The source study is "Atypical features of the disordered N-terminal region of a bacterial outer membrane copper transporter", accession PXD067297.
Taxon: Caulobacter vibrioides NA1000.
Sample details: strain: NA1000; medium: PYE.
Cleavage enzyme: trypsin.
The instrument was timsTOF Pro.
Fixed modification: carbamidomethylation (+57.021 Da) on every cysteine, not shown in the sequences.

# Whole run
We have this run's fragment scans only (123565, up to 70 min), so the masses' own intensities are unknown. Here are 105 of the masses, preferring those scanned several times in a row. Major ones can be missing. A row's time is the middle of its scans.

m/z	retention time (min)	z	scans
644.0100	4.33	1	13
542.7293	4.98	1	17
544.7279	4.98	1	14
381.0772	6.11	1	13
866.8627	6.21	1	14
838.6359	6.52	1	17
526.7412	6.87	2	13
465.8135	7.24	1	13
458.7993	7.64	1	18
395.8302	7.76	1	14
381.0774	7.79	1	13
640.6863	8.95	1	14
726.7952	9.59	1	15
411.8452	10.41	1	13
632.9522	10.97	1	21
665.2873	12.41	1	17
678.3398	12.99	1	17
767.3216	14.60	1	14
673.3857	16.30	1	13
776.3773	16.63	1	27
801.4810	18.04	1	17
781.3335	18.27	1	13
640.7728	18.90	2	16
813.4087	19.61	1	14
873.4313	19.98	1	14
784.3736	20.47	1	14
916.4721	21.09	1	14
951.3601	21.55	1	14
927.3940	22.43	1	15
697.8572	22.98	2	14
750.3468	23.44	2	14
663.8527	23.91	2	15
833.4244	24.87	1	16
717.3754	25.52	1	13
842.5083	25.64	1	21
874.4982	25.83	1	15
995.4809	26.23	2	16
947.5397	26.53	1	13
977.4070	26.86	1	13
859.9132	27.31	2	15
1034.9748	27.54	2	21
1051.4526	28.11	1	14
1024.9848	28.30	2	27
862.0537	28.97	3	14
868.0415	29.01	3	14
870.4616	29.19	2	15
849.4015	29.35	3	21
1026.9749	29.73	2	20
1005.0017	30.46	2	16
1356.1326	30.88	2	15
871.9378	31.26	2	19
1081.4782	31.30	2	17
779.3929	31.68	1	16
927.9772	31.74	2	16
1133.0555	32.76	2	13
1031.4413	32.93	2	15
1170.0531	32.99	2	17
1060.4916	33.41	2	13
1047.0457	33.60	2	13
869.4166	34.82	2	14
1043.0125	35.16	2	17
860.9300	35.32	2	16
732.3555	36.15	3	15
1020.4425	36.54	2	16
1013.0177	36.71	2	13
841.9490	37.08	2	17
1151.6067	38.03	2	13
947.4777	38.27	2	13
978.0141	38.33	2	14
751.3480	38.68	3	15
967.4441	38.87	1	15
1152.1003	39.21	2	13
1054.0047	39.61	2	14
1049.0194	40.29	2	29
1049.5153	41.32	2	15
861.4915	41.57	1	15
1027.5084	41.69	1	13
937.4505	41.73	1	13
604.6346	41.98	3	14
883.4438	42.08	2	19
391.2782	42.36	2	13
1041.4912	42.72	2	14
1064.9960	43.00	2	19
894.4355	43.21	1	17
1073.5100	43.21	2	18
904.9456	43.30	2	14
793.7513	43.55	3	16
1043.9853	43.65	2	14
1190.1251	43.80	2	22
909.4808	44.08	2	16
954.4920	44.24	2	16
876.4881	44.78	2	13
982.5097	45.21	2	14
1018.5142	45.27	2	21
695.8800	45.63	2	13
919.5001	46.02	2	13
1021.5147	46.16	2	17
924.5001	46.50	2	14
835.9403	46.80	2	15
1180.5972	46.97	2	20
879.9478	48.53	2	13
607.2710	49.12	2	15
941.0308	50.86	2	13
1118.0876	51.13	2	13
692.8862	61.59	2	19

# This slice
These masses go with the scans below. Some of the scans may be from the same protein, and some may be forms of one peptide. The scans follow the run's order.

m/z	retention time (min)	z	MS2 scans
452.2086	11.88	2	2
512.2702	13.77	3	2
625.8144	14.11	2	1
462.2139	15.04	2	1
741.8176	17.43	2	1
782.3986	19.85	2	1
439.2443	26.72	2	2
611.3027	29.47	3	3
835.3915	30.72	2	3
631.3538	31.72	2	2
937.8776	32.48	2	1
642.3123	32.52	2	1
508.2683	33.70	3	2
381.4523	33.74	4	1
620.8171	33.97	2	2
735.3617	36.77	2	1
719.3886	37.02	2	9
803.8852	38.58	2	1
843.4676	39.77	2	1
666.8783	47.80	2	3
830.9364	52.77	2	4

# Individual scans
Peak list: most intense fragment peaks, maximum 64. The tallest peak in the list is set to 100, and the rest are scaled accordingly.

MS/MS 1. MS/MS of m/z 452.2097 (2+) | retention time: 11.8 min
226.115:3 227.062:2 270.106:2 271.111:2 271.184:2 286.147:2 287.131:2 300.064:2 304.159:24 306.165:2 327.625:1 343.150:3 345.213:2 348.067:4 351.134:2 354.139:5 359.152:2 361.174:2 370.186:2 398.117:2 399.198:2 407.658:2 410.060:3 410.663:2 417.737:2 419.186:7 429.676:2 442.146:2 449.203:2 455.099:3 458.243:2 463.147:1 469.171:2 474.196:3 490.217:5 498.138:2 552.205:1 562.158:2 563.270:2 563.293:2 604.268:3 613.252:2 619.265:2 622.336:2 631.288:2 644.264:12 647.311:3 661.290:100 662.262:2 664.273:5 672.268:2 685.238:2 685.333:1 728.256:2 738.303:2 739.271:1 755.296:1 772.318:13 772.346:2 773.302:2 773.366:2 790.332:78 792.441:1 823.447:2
Peak annotations:
m/z 286.147: y2-H2O
m/z 287.131: y2-NH3
m/z 304.159: y2
m/z 419.186: y3
m/z 490.217: y4
m/z 604.268: y5
m/z 644.264: y6-NH3
m/z 661.290: y6
m/z 772.318: y7-H2O
m/z 773.302: y7-NH3
m/z 790.332: y7
Candidate peptides:
* IEGNADER: 99%
Source protein: Peptidoglycan-associated lipoprotein (pal, A0A0H3CC28)

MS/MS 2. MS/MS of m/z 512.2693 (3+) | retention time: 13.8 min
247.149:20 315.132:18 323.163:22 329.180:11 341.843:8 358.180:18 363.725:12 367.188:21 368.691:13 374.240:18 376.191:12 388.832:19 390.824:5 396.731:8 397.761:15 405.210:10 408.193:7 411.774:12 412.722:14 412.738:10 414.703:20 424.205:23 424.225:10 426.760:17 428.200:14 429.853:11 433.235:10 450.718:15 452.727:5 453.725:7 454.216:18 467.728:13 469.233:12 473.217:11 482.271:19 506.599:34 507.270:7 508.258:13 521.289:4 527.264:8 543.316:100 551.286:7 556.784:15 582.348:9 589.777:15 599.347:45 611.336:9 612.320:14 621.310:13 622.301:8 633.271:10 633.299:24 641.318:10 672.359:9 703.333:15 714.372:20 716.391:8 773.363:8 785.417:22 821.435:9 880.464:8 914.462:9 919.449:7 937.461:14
Peak annotations: no assignments
Candidate peptides: unassigned

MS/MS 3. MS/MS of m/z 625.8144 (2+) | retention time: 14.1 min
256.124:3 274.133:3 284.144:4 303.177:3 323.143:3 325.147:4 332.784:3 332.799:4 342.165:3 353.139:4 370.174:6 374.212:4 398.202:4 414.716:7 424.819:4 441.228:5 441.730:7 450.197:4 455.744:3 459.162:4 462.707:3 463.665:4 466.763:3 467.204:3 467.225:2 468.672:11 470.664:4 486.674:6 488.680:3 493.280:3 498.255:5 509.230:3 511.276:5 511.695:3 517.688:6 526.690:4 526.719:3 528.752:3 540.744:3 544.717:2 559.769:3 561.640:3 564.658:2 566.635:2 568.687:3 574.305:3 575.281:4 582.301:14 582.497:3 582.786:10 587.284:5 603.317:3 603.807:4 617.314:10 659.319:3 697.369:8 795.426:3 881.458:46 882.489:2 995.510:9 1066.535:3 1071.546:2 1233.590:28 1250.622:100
Peak annotations:
m/z 303.177: y3
m/z 353.139: b4-NH3
m/z 370.174: b4
m/z 374.212: y4
m/z 441.228: y9++
m/z 450.197: b5-NH3
m/z 467.225: b5
m/z 498.255: y10++
m/z 511.276: y5
m/z 582.301: y12++
m/z 617.314: prec-NH3++
m/z 697.369: y7
m/z 881.458: y9
m/z 995.510: y10
m/z 1066.535: y11
m/z 1250.622: prec
Candidate peptides:
* SPANPSSVHAAGR: 99%
Source protein: Cysteine desulfurase (CCNA_01941, A0A0H3CAQ6)

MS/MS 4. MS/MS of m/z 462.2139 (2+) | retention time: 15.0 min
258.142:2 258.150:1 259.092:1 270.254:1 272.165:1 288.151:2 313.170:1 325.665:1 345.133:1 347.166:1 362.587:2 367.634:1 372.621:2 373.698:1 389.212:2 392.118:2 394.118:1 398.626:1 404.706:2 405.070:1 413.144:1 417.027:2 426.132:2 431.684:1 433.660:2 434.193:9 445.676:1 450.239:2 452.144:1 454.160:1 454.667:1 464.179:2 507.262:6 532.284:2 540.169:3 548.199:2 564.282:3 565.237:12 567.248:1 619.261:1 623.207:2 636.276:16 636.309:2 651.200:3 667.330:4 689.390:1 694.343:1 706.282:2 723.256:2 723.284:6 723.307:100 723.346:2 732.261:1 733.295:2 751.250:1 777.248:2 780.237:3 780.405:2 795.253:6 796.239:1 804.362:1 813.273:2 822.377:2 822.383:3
Peak annotations:
m/z 258.142: internal VSA
m/z 288.151: b3
m/z 347.166: y3
m/z 434.193: y4
m/z 565.237: y5
m/z 619.261: y6-NH3
m/z 636.276: y6
m/z 706.282: y7-NH3
m/z 723.307: y7
m/z 804.362: y8-H2O
m/z 822.377: y8
Candidate peptides:
* TVSAMSGDR: 99%
Source protein: tRNA pseudouridine synthase B (truB, P58063)

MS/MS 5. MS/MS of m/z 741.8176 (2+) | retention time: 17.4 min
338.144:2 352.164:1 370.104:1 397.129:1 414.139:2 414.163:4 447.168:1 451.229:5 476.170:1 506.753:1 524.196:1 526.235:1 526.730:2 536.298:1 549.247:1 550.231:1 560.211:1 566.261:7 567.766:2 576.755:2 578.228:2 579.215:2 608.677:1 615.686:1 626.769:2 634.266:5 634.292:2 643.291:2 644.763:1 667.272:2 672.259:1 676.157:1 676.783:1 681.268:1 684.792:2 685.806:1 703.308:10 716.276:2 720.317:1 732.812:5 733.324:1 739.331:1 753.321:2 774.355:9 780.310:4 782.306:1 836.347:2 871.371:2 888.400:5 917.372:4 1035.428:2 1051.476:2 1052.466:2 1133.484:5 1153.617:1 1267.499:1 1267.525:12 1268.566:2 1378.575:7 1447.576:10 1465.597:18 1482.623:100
Peak annotations: no assignments
Candidate peptides: unidentified

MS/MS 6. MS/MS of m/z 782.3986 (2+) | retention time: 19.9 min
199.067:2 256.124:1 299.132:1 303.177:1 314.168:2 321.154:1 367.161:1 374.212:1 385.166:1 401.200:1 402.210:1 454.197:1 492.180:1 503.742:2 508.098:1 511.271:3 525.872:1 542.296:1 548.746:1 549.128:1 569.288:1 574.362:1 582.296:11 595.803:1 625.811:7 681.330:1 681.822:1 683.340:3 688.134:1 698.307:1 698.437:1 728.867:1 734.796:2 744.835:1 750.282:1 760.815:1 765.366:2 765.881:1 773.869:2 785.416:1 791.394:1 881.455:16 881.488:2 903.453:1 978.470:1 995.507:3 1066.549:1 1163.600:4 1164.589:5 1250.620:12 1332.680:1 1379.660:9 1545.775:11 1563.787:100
Compared with scan 3, this peptide measures about 313.17 Da heavier. Recurring here: that scan's y3, y4, y5, y9, y10, y11 and y12++. Moved by the same mass: scan 3's b4 to 683.340 (b7 here).
Peak annotations:
m/z 299.132: internal NPS
m/z 303.177: y3
m/z 314.168: b3
m/z 374.212: y4
m/z 401.200: b4
m/z 511.271: y5
m/z 569.288: b6
m/z 582.296: y12++
m/z 595.803: b12++
m/z 625.811: y13++
m/z 681.330: y14-H2O++
m/z 681.822: y14-NH3++
m/z 683.340: b7
m/z 773.869: prec-NH3++
m/z 881.455: y9
m/z 978.470: y10-NH3
m/z 995.507: y10
m/z 1066.549: y11
m/z 1163.600: y12
m/z 1250.620: y13
m/z 1379.660: y14
m/z 1563.787: prec
Candidate peptides:
* ALESPANPSSVHAAGR: 99%
Source protein: Cysteine desulfurase (CCNA_01941, A0A0H3CAQ6)

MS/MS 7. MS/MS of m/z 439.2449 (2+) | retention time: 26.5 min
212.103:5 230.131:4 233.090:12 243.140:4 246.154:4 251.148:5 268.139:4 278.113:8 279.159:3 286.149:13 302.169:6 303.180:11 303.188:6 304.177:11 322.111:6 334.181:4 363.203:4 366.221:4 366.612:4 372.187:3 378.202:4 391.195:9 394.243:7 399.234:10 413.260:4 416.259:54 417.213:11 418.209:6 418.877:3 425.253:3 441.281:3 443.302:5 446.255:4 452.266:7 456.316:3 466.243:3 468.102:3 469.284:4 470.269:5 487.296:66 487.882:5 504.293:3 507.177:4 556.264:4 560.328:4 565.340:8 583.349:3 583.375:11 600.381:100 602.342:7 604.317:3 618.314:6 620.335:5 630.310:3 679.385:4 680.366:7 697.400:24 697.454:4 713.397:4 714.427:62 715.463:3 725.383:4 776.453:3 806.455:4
Peak annotations:
m/z 246.154: y2
m/z 278.113: b2
m/z 286.149: y3-NH3
m/z 303.180: y3
m/z 363.203: a3
m/z 391.195: b3
m/z 399.234: y4-NH3
m/z 416.259: y4
m/z 470.269: y5-NH3
m/z 487.296: y5
m/z 583.349: y6-NH3
m/z 600.381: y6
m/z 697.400: y7-NH3
m/z 714.427: y7
Candidate peptides:
* YNLALGAR: 99%
Source protein: Peptidoglycan-associated lipoprotein (pal, A0A0H3CC28)

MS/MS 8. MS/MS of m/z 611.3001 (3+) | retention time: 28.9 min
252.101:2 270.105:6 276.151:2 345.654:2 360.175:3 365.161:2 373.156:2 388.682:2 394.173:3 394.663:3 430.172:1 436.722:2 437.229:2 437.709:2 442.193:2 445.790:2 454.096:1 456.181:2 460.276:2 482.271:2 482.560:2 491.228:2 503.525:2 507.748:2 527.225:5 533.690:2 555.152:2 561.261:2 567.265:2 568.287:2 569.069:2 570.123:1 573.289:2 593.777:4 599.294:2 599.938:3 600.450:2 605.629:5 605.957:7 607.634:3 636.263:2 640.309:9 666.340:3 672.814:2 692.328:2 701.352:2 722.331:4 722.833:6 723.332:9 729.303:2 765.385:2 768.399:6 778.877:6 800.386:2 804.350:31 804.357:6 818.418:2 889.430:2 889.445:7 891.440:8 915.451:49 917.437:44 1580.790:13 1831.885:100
Peak annotations:
m/z 276.151: y2
m/z 365.161: b6-H2O++
m/z 394.173: b7-NH3++
m/z 430.172: internal GDWA
m/z 460.276: y4
m/z 507.748: b9++
m/z 527.225: internal PGDWA
m/z 573.289: y15+++
m/z 593.777: b11++
m/z 605.629: prec-NH3+++
m/z 640.309: internal PGDWAL
m/z 722.331: b13++
m/z 722.833: b13++ isotope
m/z 723.332: b13++ 2nd isotope
m/z 778.877: b14++
m/z 800.386: y7-H2O
m/z 804.357: b7
m/z 818.418: y7
m/z 889.445: a8
m/z 915.451: y8
m/z 917.437: b8
m/z 1580.790: y14
m/z 1831.885: prec
Candidate peptides:
* NHVVCHGIPGDWALKE: 99%
Source protein: Methionine aminopeptidase (map, A0A0H3C9X3)

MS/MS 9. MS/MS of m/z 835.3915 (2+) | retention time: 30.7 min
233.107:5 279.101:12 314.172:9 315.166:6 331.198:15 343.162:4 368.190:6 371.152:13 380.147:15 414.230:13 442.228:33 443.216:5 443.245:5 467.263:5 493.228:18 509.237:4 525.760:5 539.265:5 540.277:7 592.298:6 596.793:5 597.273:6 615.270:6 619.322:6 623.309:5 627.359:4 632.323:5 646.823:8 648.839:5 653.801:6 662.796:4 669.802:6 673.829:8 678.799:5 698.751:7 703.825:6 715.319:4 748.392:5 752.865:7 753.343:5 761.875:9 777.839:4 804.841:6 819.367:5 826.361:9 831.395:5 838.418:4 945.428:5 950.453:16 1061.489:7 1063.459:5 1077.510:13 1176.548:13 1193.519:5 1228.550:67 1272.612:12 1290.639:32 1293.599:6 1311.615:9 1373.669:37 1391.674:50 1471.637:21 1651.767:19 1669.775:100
Peak annotations:
m/z 279.101: y2
m/z 314.172: b3
m/z 343.162: internal VDQ
m/z 380.147: y3
m/z 442.228: b4
m/z 493.228: y4
m/z 669.802: y12-H2O++
m/z 678.799: y12++
m/z 752.865: b14-H2O++
m/z 753.343: b14-NH3++
m/z 761.875: b14++
m/z 945.428: y8
m/z 1228.550: y11
m/z 1272.612: b12-H2O
m/z 1290.639: b12
m/z 1373.669: b13-H2O
m/z 1391.674: b13
m/z 1471.637: y13
m/z 1669.775: prec
Candidate peptides:
* VVDQPDADHVTLTME: 99%
Source protein: tRNA pseudouridine synthase B (truB, P58063)

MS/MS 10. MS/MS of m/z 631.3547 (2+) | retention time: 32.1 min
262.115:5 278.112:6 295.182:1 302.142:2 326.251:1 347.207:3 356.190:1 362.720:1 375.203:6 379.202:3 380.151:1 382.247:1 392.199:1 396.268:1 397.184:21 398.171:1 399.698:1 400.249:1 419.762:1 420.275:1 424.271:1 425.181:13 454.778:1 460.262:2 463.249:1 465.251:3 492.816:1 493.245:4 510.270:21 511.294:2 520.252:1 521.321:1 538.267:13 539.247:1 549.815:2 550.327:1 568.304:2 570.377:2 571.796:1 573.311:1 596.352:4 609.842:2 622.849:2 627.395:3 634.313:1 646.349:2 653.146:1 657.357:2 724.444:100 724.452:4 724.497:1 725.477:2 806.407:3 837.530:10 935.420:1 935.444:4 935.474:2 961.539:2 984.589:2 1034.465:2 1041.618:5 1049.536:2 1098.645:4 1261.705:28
Peak annotations:
m/z 278.112: b3
m/z 362.720: y7++
m/z 375.203: internal GGFL
m/z 397.184: a4
m/z 425.181: b4
m/z 510.270: a5
m/z 520.252: b5-H2O
m/z 521.321: y10++
m/z 538.267: b5
m/z 549.815: y11++
m/z 570.377: y5
m/z 622.849: prec-NH3++
m/z 627.395: y6
m/z 724.444: y7
m/z 837.530: y8
m/z 961.539: b9
m/z 984.589: y9
m/z 1041.618: y10
m/z 1098.645: y11
m/z 1261.705: prec
Candidate peptides:
* YGGFLPGIRPGK: 99%
Source protein: Protein translocase subunit SecY (secY, A0A0H3C710)

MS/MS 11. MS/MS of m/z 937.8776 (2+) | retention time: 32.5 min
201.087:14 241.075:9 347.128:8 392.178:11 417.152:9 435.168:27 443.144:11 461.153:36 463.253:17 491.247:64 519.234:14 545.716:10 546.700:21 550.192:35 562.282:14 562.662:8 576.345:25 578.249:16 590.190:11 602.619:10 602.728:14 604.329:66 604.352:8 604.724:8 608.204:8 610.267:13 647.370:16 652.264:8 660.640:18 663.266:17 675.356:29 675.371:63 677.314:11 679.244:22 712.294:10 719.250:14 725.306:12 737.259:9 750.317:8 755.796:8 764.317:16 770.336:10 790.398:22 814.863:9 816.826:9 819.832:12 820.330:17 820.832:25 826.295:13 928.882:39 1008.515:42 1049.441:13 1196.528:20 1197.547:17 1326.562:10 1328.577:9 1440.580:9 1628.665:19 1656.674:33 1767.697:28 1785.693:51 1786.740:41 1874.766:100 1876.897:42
Peak annotations:
m/z 201.087: y2-H2O
m/z 417.152: y4-H2O
m/z 435.168: y4
m/z 550.192: y5
m/z 679.244: y6
m/z 764.317: b14++
m/z 819.832: b15-H2O++
m/z 820.330: b15-H2O++ isotope
m/z 820.832: b15-H2O++ 2nd isotope
m/z 826.295: y7
m/z 928.882: prec-H2O++
m/z 1049.441: b10
m/z 1196.528: b11
m/z 1440.580: b13
m/z 1628.665: a15
m/z 1656.674: b15
m/z 1767.697: b16-H2O
m/z 1785.693: b16
Candidate peptides:
* LHAPGDDDDLFEDSEEA: 85%
Source protein: Uncharacterized protein (CCNA_03357, A0A0H3CD23)

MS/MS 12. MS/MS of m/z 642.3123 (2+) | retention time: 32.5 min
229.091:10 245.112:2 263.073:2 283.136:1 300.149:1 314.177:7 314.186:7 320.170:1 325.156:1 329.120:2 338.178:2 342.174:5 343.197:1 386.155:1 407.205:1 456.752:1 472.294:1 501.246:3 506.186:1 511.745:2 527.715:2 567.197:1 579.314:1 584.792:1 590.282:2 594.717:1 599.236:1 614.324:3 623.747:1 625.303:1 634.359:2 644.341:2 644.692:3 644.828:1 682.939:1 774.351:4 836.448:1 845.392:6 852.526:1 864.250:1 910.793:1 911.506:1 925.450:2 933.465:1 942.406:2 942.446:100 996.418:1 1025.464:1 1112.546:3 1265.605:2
Peak annotations:
m/z 229.091: b3
m/z 314.177: a4
m/z 320.170: y2-H2O
m/z 338.178: y2
m/z 342.174: b4
m/z 501.246: y3
m/z 614.324: y4
m/z 774.351: y5
m/z 845.392: y6
m/z 942.446: y7
m/z 1112.546: y9
Candidate peptides:
* NGGLPACLYYR: 99%
Source protein: Methionine aminopeptidase (map, A0A0H3C9X3)

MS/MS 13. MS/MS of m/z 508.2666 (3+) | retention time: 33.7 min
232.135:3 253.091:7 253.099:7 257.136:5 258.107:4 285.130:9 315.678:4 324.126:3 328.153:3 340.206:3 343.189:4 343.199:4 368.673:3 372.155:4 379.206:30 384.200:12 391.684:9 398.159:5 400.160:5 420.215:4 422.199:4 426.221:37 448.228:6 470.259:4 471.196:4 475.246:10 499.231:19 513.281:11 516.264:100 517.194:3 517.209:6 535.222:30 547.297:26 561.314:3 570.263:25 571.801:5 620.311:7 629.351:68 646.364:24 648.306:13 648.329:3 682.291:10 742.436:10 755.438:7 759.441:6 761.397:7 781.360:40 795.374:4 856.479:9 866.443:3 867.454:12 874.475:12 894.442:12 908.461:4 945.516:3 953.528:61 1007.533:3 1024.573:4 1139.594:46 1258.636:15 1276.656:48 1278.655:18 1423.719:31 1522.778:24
Peak annotations:
m/z 253.091: internal HD
m/z 379.206: y3
m/z 384.200: b3
m/z 400.160: internal FHD
m/z 426.221: y11+++
m/z 471.196: internal FHDA
m/z 475.246: y12+++
m/z 499.231: b4
m/z 516.264: y4
m/z 570.263: b5
m/z 629.351: y5
m/z 742.436: y6
m/z 781.360: b7
m/z 856.479: y7
m/z 894.442: b8
m/z 953.528: y8
m/z 1007.533: b9
m/z 1024.573: y9
m/z 1139.594: y10
m/z 1258.636: y11-H2O
m/z 1276.656: y11
m/z 1423.719: y12
m/z 1522.778: prec
Candidate peptides:
* VFHDAPNILHFGR: 99%
Source protein: Methionine aminopeptidase (map, A0A0H3C9X3)

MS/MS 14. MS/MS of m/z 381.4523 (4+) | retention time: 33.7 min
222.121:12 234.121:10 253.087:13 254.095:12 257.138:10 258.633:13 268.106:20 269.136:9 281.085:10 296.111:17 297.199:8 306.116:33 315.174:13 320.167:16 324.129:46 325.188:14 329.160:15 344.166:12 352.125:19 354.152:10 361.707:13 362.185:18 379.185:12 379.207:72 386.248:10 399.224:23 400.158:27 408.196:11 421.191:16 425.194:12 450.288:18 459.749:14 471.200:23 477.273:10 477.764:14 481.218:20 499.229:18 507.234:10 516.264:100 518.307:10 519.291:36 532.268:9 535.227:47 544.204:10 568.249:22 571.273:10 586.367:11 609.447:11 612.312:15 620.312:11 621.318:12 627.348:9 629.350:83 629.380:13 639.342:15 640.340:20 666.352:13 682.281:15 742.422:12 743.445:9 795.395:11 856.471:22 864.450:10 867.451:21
Same neutral mass as scan 13, in a different charge state and at about the same time. The peaks in common include scan 13's b4, y3, y4, y5, y6 and y7.
Peak annotations:
m/z 258.633: y4++
m/z 315.174: y5++
m/z 324.129: internal HDA
m/z 325.188: internal PNI
m/z 362.185: y3-NH3
m/z 379.207: y3
m/z 400.158: internal FHD
m/z 477.273: y8++
m/z 481.218: b4-H2O
m/z 499.229: b4
m/z 516.264: y4
m/z 612.312: y5-NH3
m/z 629.350: y5
m/z 742.422: y6
m/z 856.471: y7
Candidate peptides:
* VFHDAPNILHFGR: 99%
Source protein: Methionine aminopeptidase (map, A0A0H3C9X3)

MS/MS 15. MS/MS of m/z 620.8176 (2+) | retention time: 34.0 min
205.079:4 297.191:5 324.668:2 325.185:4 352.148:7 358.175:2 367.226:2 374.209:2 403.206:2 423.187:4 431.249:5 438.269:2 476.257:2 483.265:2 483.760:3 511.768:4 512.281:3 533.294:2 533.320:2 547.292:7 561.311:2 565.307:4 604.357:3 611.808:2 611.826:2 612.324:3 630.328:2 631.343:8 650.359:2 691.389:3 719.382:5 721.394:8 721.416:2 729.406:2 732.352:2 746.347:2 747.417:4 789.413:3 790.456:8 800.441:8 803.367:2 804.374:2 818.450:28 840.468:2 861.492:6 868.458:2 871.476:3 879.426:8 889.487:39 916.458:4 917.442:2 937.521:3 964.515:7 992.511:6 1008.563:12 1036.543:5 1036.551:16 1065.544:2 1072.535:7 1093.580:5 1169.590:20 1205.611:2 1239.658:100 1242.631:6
Peak annotations:
m/z 205.079: y2
m/z 297.191: a4
m/z 325.185: b4
m/z 352.148: y3
m/z 423.187: y4
m/z 438.269: b5
m/z 547.292: b12++
m/z 561.311: internal PGVLGH
m/z 611.808: prec-H2O++
m/z 691.389: a8
m/z 719.382: b8
m/z 746.347: y7
m/z 790.456: a9
m/z 800.441: b9-H2O
m/z 803.367: y8
m/z 818.450: b9
m/z 861.492: a10
m/z 871.476: b10-H2O
m/z 889.487: b10
m/z 916.458: y9
m/z 1008.563: a11
m/z 1036.551: b11
m/z 1072.535: y11
m/z 1093.580: b12
m/z 1169.590: y12
Candidate peptides:
* APGVLGHSVAFGE: 99%
Source protein: NADH-quinone oxidoreductase subunit C (nuoC, Q9A6X2)

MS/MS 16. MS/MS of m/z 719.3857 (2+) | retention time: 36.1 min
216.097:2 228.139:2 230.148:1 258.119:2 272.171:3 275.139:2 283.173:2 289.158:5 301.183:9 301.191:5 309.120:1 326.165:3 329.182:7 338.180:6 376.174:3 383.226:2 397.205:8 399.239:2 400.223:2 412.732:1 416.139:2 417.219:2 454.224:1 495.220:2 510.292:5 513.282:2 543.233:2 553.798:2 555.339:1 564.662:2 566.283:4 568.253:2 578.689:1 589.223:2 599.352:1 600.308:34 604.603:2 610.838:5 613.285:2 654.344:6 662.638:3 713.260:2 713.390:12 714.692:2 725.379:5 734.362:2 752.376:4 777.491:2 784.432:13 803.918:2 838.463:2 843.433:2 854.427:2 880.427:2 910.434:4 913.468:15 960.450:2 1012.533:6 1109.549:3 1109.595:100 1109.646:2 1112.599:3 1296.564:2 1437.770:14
Peak annotations:
m/z 216.097: b3
m/z 289.158: y2
m/z 301.183: a4
m/z 329.182: b4
m/z 397.205: internal PVEA
m/z 510.292: internal PVEAL
m/z 600.308: y5
m/z 654.344: b7
m/z 713.390: y6
m/z 725.379: b8
m/z 784.432: y7
m/z 838.463: b9
m/z 913.468: y8
m/z 1012.533: y9
m/z 1109.595: y10
m/z 1437.770: prec
Candidate peptides:
* ASGLPVEALPVDNR: 99%
Source protein: Cysteine desulfurase (CCNA_01941, A0A0H3CAQ6)

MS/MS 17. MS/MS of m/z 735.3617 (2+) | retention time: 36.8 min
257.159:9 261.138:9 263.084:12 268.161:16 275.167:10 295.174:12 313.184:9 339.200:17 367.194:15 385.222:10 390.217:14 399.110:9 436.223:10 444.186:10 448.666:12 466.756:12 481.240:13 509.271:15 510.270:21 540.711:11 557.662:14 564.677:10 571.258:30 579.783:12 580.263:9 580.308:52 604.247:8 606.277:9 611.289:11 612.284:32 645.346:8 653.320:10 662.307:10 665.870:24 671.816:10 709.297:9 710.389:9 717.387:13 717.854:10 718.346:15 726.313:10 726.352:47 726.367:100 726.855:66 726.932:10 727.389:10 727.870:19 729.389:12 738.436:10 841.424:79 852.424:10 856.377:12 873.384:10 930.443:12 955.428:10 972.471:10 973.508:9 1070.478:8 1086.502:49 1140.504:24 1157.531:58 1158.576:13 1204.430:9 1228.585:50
Peak annotations:
m/z 257.159: y2-H2O
m/z 275.167: y2
m/z 295.174: b3-H2O
m/z 313.184: b3
m/z 367.194: b4-NH3
m/z 481.240: b5-NH3
m/z 509.271: y4
m/z 580.308: y5
m/z 606.277: y11-NH3++
m/z 611.289: b6-H2O
m/z 612.284: b6-NH3
m/z 726.313: b7-NH3
m/z 726.352: prec-H2O++
m/z 726.855: prec-NH3++
m/z 727.389: y6
m/z 841.424: y7
m/z 873.384: b8-NH3
m/z 955.428: y8-NH3
m/z 972.471: y8
m/z 1086.502: y9
m/z 1140.504: y10-NH3
m/z 1157.531: y10
m/z 1228.585: y11
Candidate peptides:
* QLAANMNFASFQK: 99%
Source protein: Protein translocase subunit SecY (secY, A0A0H3C710)

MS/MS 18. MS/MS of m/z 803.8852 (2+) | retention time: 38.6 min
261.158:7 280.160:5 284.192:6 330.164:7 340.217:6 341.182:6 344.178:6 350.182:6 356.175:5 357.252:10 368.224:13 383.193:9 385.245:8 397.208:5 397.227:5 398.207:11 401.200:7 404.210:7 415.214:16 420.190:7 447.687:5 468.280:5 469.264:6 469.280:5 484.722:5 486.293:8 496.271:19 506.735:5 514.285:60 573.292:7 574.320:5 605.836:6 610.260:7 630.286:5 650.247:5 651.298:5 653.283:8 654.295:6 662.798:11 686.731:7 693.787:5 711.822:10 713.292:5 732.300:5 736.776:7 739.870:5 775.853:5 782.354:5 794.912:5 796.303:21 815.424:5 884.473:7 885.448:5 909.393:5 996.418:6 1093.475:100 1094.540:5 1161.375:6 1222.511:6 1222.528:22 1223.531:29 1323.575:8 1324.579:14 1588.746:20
Peak annotations:
m/z 261.158: internal LF
m/z 284.192: b3
m/z 330.164: internal VTE
m/z 385.245: b4
m/z 401.200: internal AVTE
m/z 486.293: a5
m/z 496.271: b5-H2O
m/z 514.285: b5
m/z 653.283: y11-H2O++
m/z 711.822: y12++
m/z 796.303: y6
m/z 909.393: y7
m/z 996.418: y8
m/z 1093.475: y9
m/z 1222.528: y10
m/z 1223.531: y10 isotope
m/z 1323.575: y11
Candidate peptides:
* LAVTEPSLFDDDER: 99%
Source protein: Uncharacterized protein (CCNA_03357, A0A0H3CD23)

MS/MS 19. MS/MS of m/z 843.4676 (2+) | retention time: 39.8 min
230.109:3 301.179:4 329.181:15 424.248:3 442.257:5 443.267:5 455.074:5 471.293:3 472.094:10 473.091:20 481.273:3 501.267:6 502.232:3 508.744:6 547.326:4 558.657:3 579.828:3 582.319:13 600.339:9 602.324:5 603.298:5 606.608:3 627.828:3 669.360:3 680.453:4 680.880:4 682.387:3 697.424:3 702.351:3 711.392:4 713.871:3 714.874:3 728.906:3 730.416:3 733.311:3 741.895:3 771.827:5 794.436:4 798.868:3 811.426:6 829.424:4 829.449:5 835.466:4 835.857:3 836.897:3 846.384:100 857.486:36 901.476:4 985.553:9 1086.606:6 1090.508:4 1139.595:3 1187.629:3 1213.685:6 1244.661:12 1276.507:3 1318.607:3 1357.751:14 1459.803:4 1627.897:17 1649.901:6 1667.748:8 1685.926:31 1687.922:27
Peak annotations:
m/z 230.109: b3
m/z 329.181: b4
m/z 424.248: b5-H2O
m/z 442.257: b5
m/z 481.273: b6-H2O
m/z 547.326: y5
m/z 582.319: b7-H2O
m/z 600.339: b7
m/z 728.906: y15++
m/z 811.426: b9-H2O
m/z 829.449: b9
m/z 857.486: y9
m/z 985.553: y10
m/z 1086.606: y11
m/z 1139.595: b13
m/z 1187.629: y12
m/z 1244.661: y13
m/z 1357.751: y14
m/z 1685.926: prec
Candidate peptides:
* TGAVLGTTQPGGVMGVIK: 90%
Source protein: PiuB-related membrane protein (CCNA_03616, A0A0H3CDU1)

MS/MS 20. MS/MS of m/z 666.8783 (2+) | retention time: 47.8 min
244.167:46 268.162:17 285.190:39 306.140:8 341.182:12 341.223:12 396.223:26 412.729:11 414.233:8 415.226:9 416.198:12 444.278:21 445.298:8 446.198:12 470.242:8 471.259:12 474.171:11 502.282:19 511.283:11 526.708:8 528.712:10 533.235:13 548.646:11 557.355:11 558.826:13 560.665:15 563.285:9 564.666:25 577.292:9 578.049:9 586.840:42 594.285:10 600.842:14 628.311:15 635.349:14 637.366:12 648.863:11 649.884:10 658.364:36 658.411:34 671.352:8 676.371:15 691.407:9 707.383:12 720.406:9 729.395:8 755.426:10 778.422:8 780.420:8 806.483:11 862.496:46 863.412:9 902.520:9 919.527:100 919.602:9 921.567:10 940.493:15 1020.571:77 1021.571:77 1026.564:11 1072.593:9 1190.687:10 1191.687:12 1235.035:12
Peak annotations:
m/z 244.167: y2
m/z 396.223: b5-H2O
m/z 414.233: b5
m/z 444.278: y4
m/z 471.259: b6
m/z 502.282: y10-NH3++
m/z 557.355: y5
m/z 558.826: y11-NH3++
m/z 586.840: y12-H2O++
m/z 658.364: prec-NH3++
m/z 658.411: y6
m/z 862.496: y8
m/z 919.527: y9
m/z 1020.571: y10
m/z 1021.571: y10 isotope
m/z 1190.687: y12
m/z 1191.687: y12 isotope
Candidate peptides:
* AAGLTGGFTLSLPK: 99%
Source protein: PiuB-related membrane protein (CCNA_03616, A0A0H3CDU1)

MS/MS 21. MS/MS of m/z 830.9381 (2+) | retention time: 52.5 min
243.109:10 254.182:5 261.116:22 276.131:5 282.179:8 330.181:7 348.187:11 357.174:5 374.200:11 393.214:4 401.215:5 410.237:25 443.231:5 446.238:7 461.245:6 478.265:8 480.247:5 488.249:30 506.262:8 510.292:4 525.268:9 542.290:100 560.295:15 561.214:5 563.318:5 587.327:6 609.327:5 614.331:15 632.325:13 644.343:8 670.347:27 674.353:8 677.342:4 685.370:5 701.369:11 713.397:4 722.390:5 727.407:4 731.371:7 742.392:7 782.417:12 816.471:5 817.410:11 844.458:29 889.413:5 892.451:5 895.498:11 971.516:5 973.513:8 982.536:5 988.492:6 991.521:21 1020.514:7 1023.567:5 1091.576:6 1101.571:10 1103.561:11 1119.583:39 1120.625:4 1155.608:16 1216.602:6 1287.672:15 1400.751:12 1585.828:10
Peak annotations:
m/z 243.109: y3-H2O
m/z 261.116: y3
m/z 276.131: internal FQ
m/z 282.179: internal PAI
m/z 330.181: b3-H2O
m/z 348.187: b3
m/z 357.174: y4-NH3
m/z 374.200: y4
m/z 401.215: b4-H2O
m/z 410.237: internal QPAI
m/z 446.238: internal GLFQ
m/z 478.265: a5
m/z 488.249: b5-H2O
m/z 506.262: b5
m/z 525.268: y6-NH3
m/z 542.290: y6
m/z 614.331: internal PAGLFQ
m/z 670.347: y7
m/z 674.353: b7
m/z 731.371: b8
m/z 817.410: y8
m/z 844.458: b9
m/z 973.513: b10-H2O
m/z 991.521: b10
m/z 1091.576: a11
m/z 1101.571: b11-H2O
m/z 1119.583: b11
m/z 1155.608: y12
m/z 1287.672: b13
m/z 1400.751: b14
m/z 1585.828: b16
Candidate peptides:
* VFTASPAGLFQPAIQGG: 99%
Source protein: Methionine aminopeptidase (map, A0A0H3C9X3)

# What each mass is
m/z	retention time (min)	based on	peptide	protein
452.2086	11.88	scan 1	IEGNADER	pal
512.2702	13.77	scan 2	unassigned	-
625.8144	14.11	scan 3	SPANPSSVHAAGR	Cysteine desulfurase (A0A0H3CAQ6)
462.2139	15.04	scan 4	TVSAMSGDR	truB
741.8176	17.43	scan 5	unassigned	-
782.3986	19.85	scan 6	ALESPANPSSVHAAGR	Cysteine desulfurase (A0A0H3CAQ6)
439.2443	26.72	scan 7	YNLALGAR	pal
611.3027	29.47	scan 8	NHVVCHGIPGDWALKE	map
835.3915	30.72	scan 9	VVDQPDADHVTLTME	truB
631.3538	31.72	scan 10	YGGFLPGIRPGK	secY
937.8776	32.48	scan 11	LHAPGDDDDLFEDSEEA	Uncharacterized protein (A0A0H3CD23)
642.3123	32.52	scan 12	NGGLPACLYYR	map
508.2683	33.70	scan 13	VFHDAPNILHFGR	map
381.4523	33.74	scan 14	VFHDAPNILHFGR	map
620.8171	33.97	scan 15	APGVLGHSVAFGE	nuoC
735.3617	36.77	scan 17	QLAANMNFASFQK	secY
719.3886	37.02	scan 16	ASGLPVEALPVDNR	Cysteine desulfurase (A0A0H3CAQ6)
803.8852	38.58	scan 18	LAVTEPSLFDDDER	Uncharacterized protein (A0A0H3CD23)
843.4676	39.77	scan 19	TGAVLGTTQPGGVMGVIK	PiuB-related membrane protein (A0A0H3CDU1)
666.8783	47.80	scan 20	AAGLTGGFTLSLPK	PiuB-related membrane protein (A0A0H3CDU1)
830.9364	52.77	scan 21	VFTASPAGLFQPAIQGG	map

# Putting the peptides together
- Scans 1 and 7: 2 peptides of Peptidoglycan-associated lipoprotein (pal, A0A0H3CC28). These scans cover residues 115-122 and 127-134 of its 188 residues.
- Scans 3, 6 and 16: 3 peptides of Cysteine desulfurase (CCNA_01941, A0A0H3CAQ6). These scans cover residues 29-44 and 109-122 of its 379 residues.
- Scans 4 and 9: 2 peptides of tRNA pseudouridine synthase B (truB, P58063). These scans cover residues 159-173 and 281-289 of its 310 residues.
- Scans 8, 12, 13, 14 and 21: 4 peptides of Methionine aminopeptidase (map, A0A0H3C9X3). These scans cover residues 67-77, 88-103, 189-201 and 260-276 of its 276 residues.
- Scans 10 and 17: 2 peptides of Protein translocase subunit SecY (secY, A0A0H3C710). These scans cover residues 7-19 and 355-366 of its 451 residues.
- Scans 11 and 18: 2 peptides of Uncharacterized protein (CCNA_03357, A0A0H3CD23). These scans cover residues 50-63 and 111-127 of its 127 residues.
- Scans 19 and 20: 2 peptides of PiuB-related membrane protein (CCNA_03616, A0A0H3CDU1). These scans cover residues 118-135 and 305-318 of its 470 residues.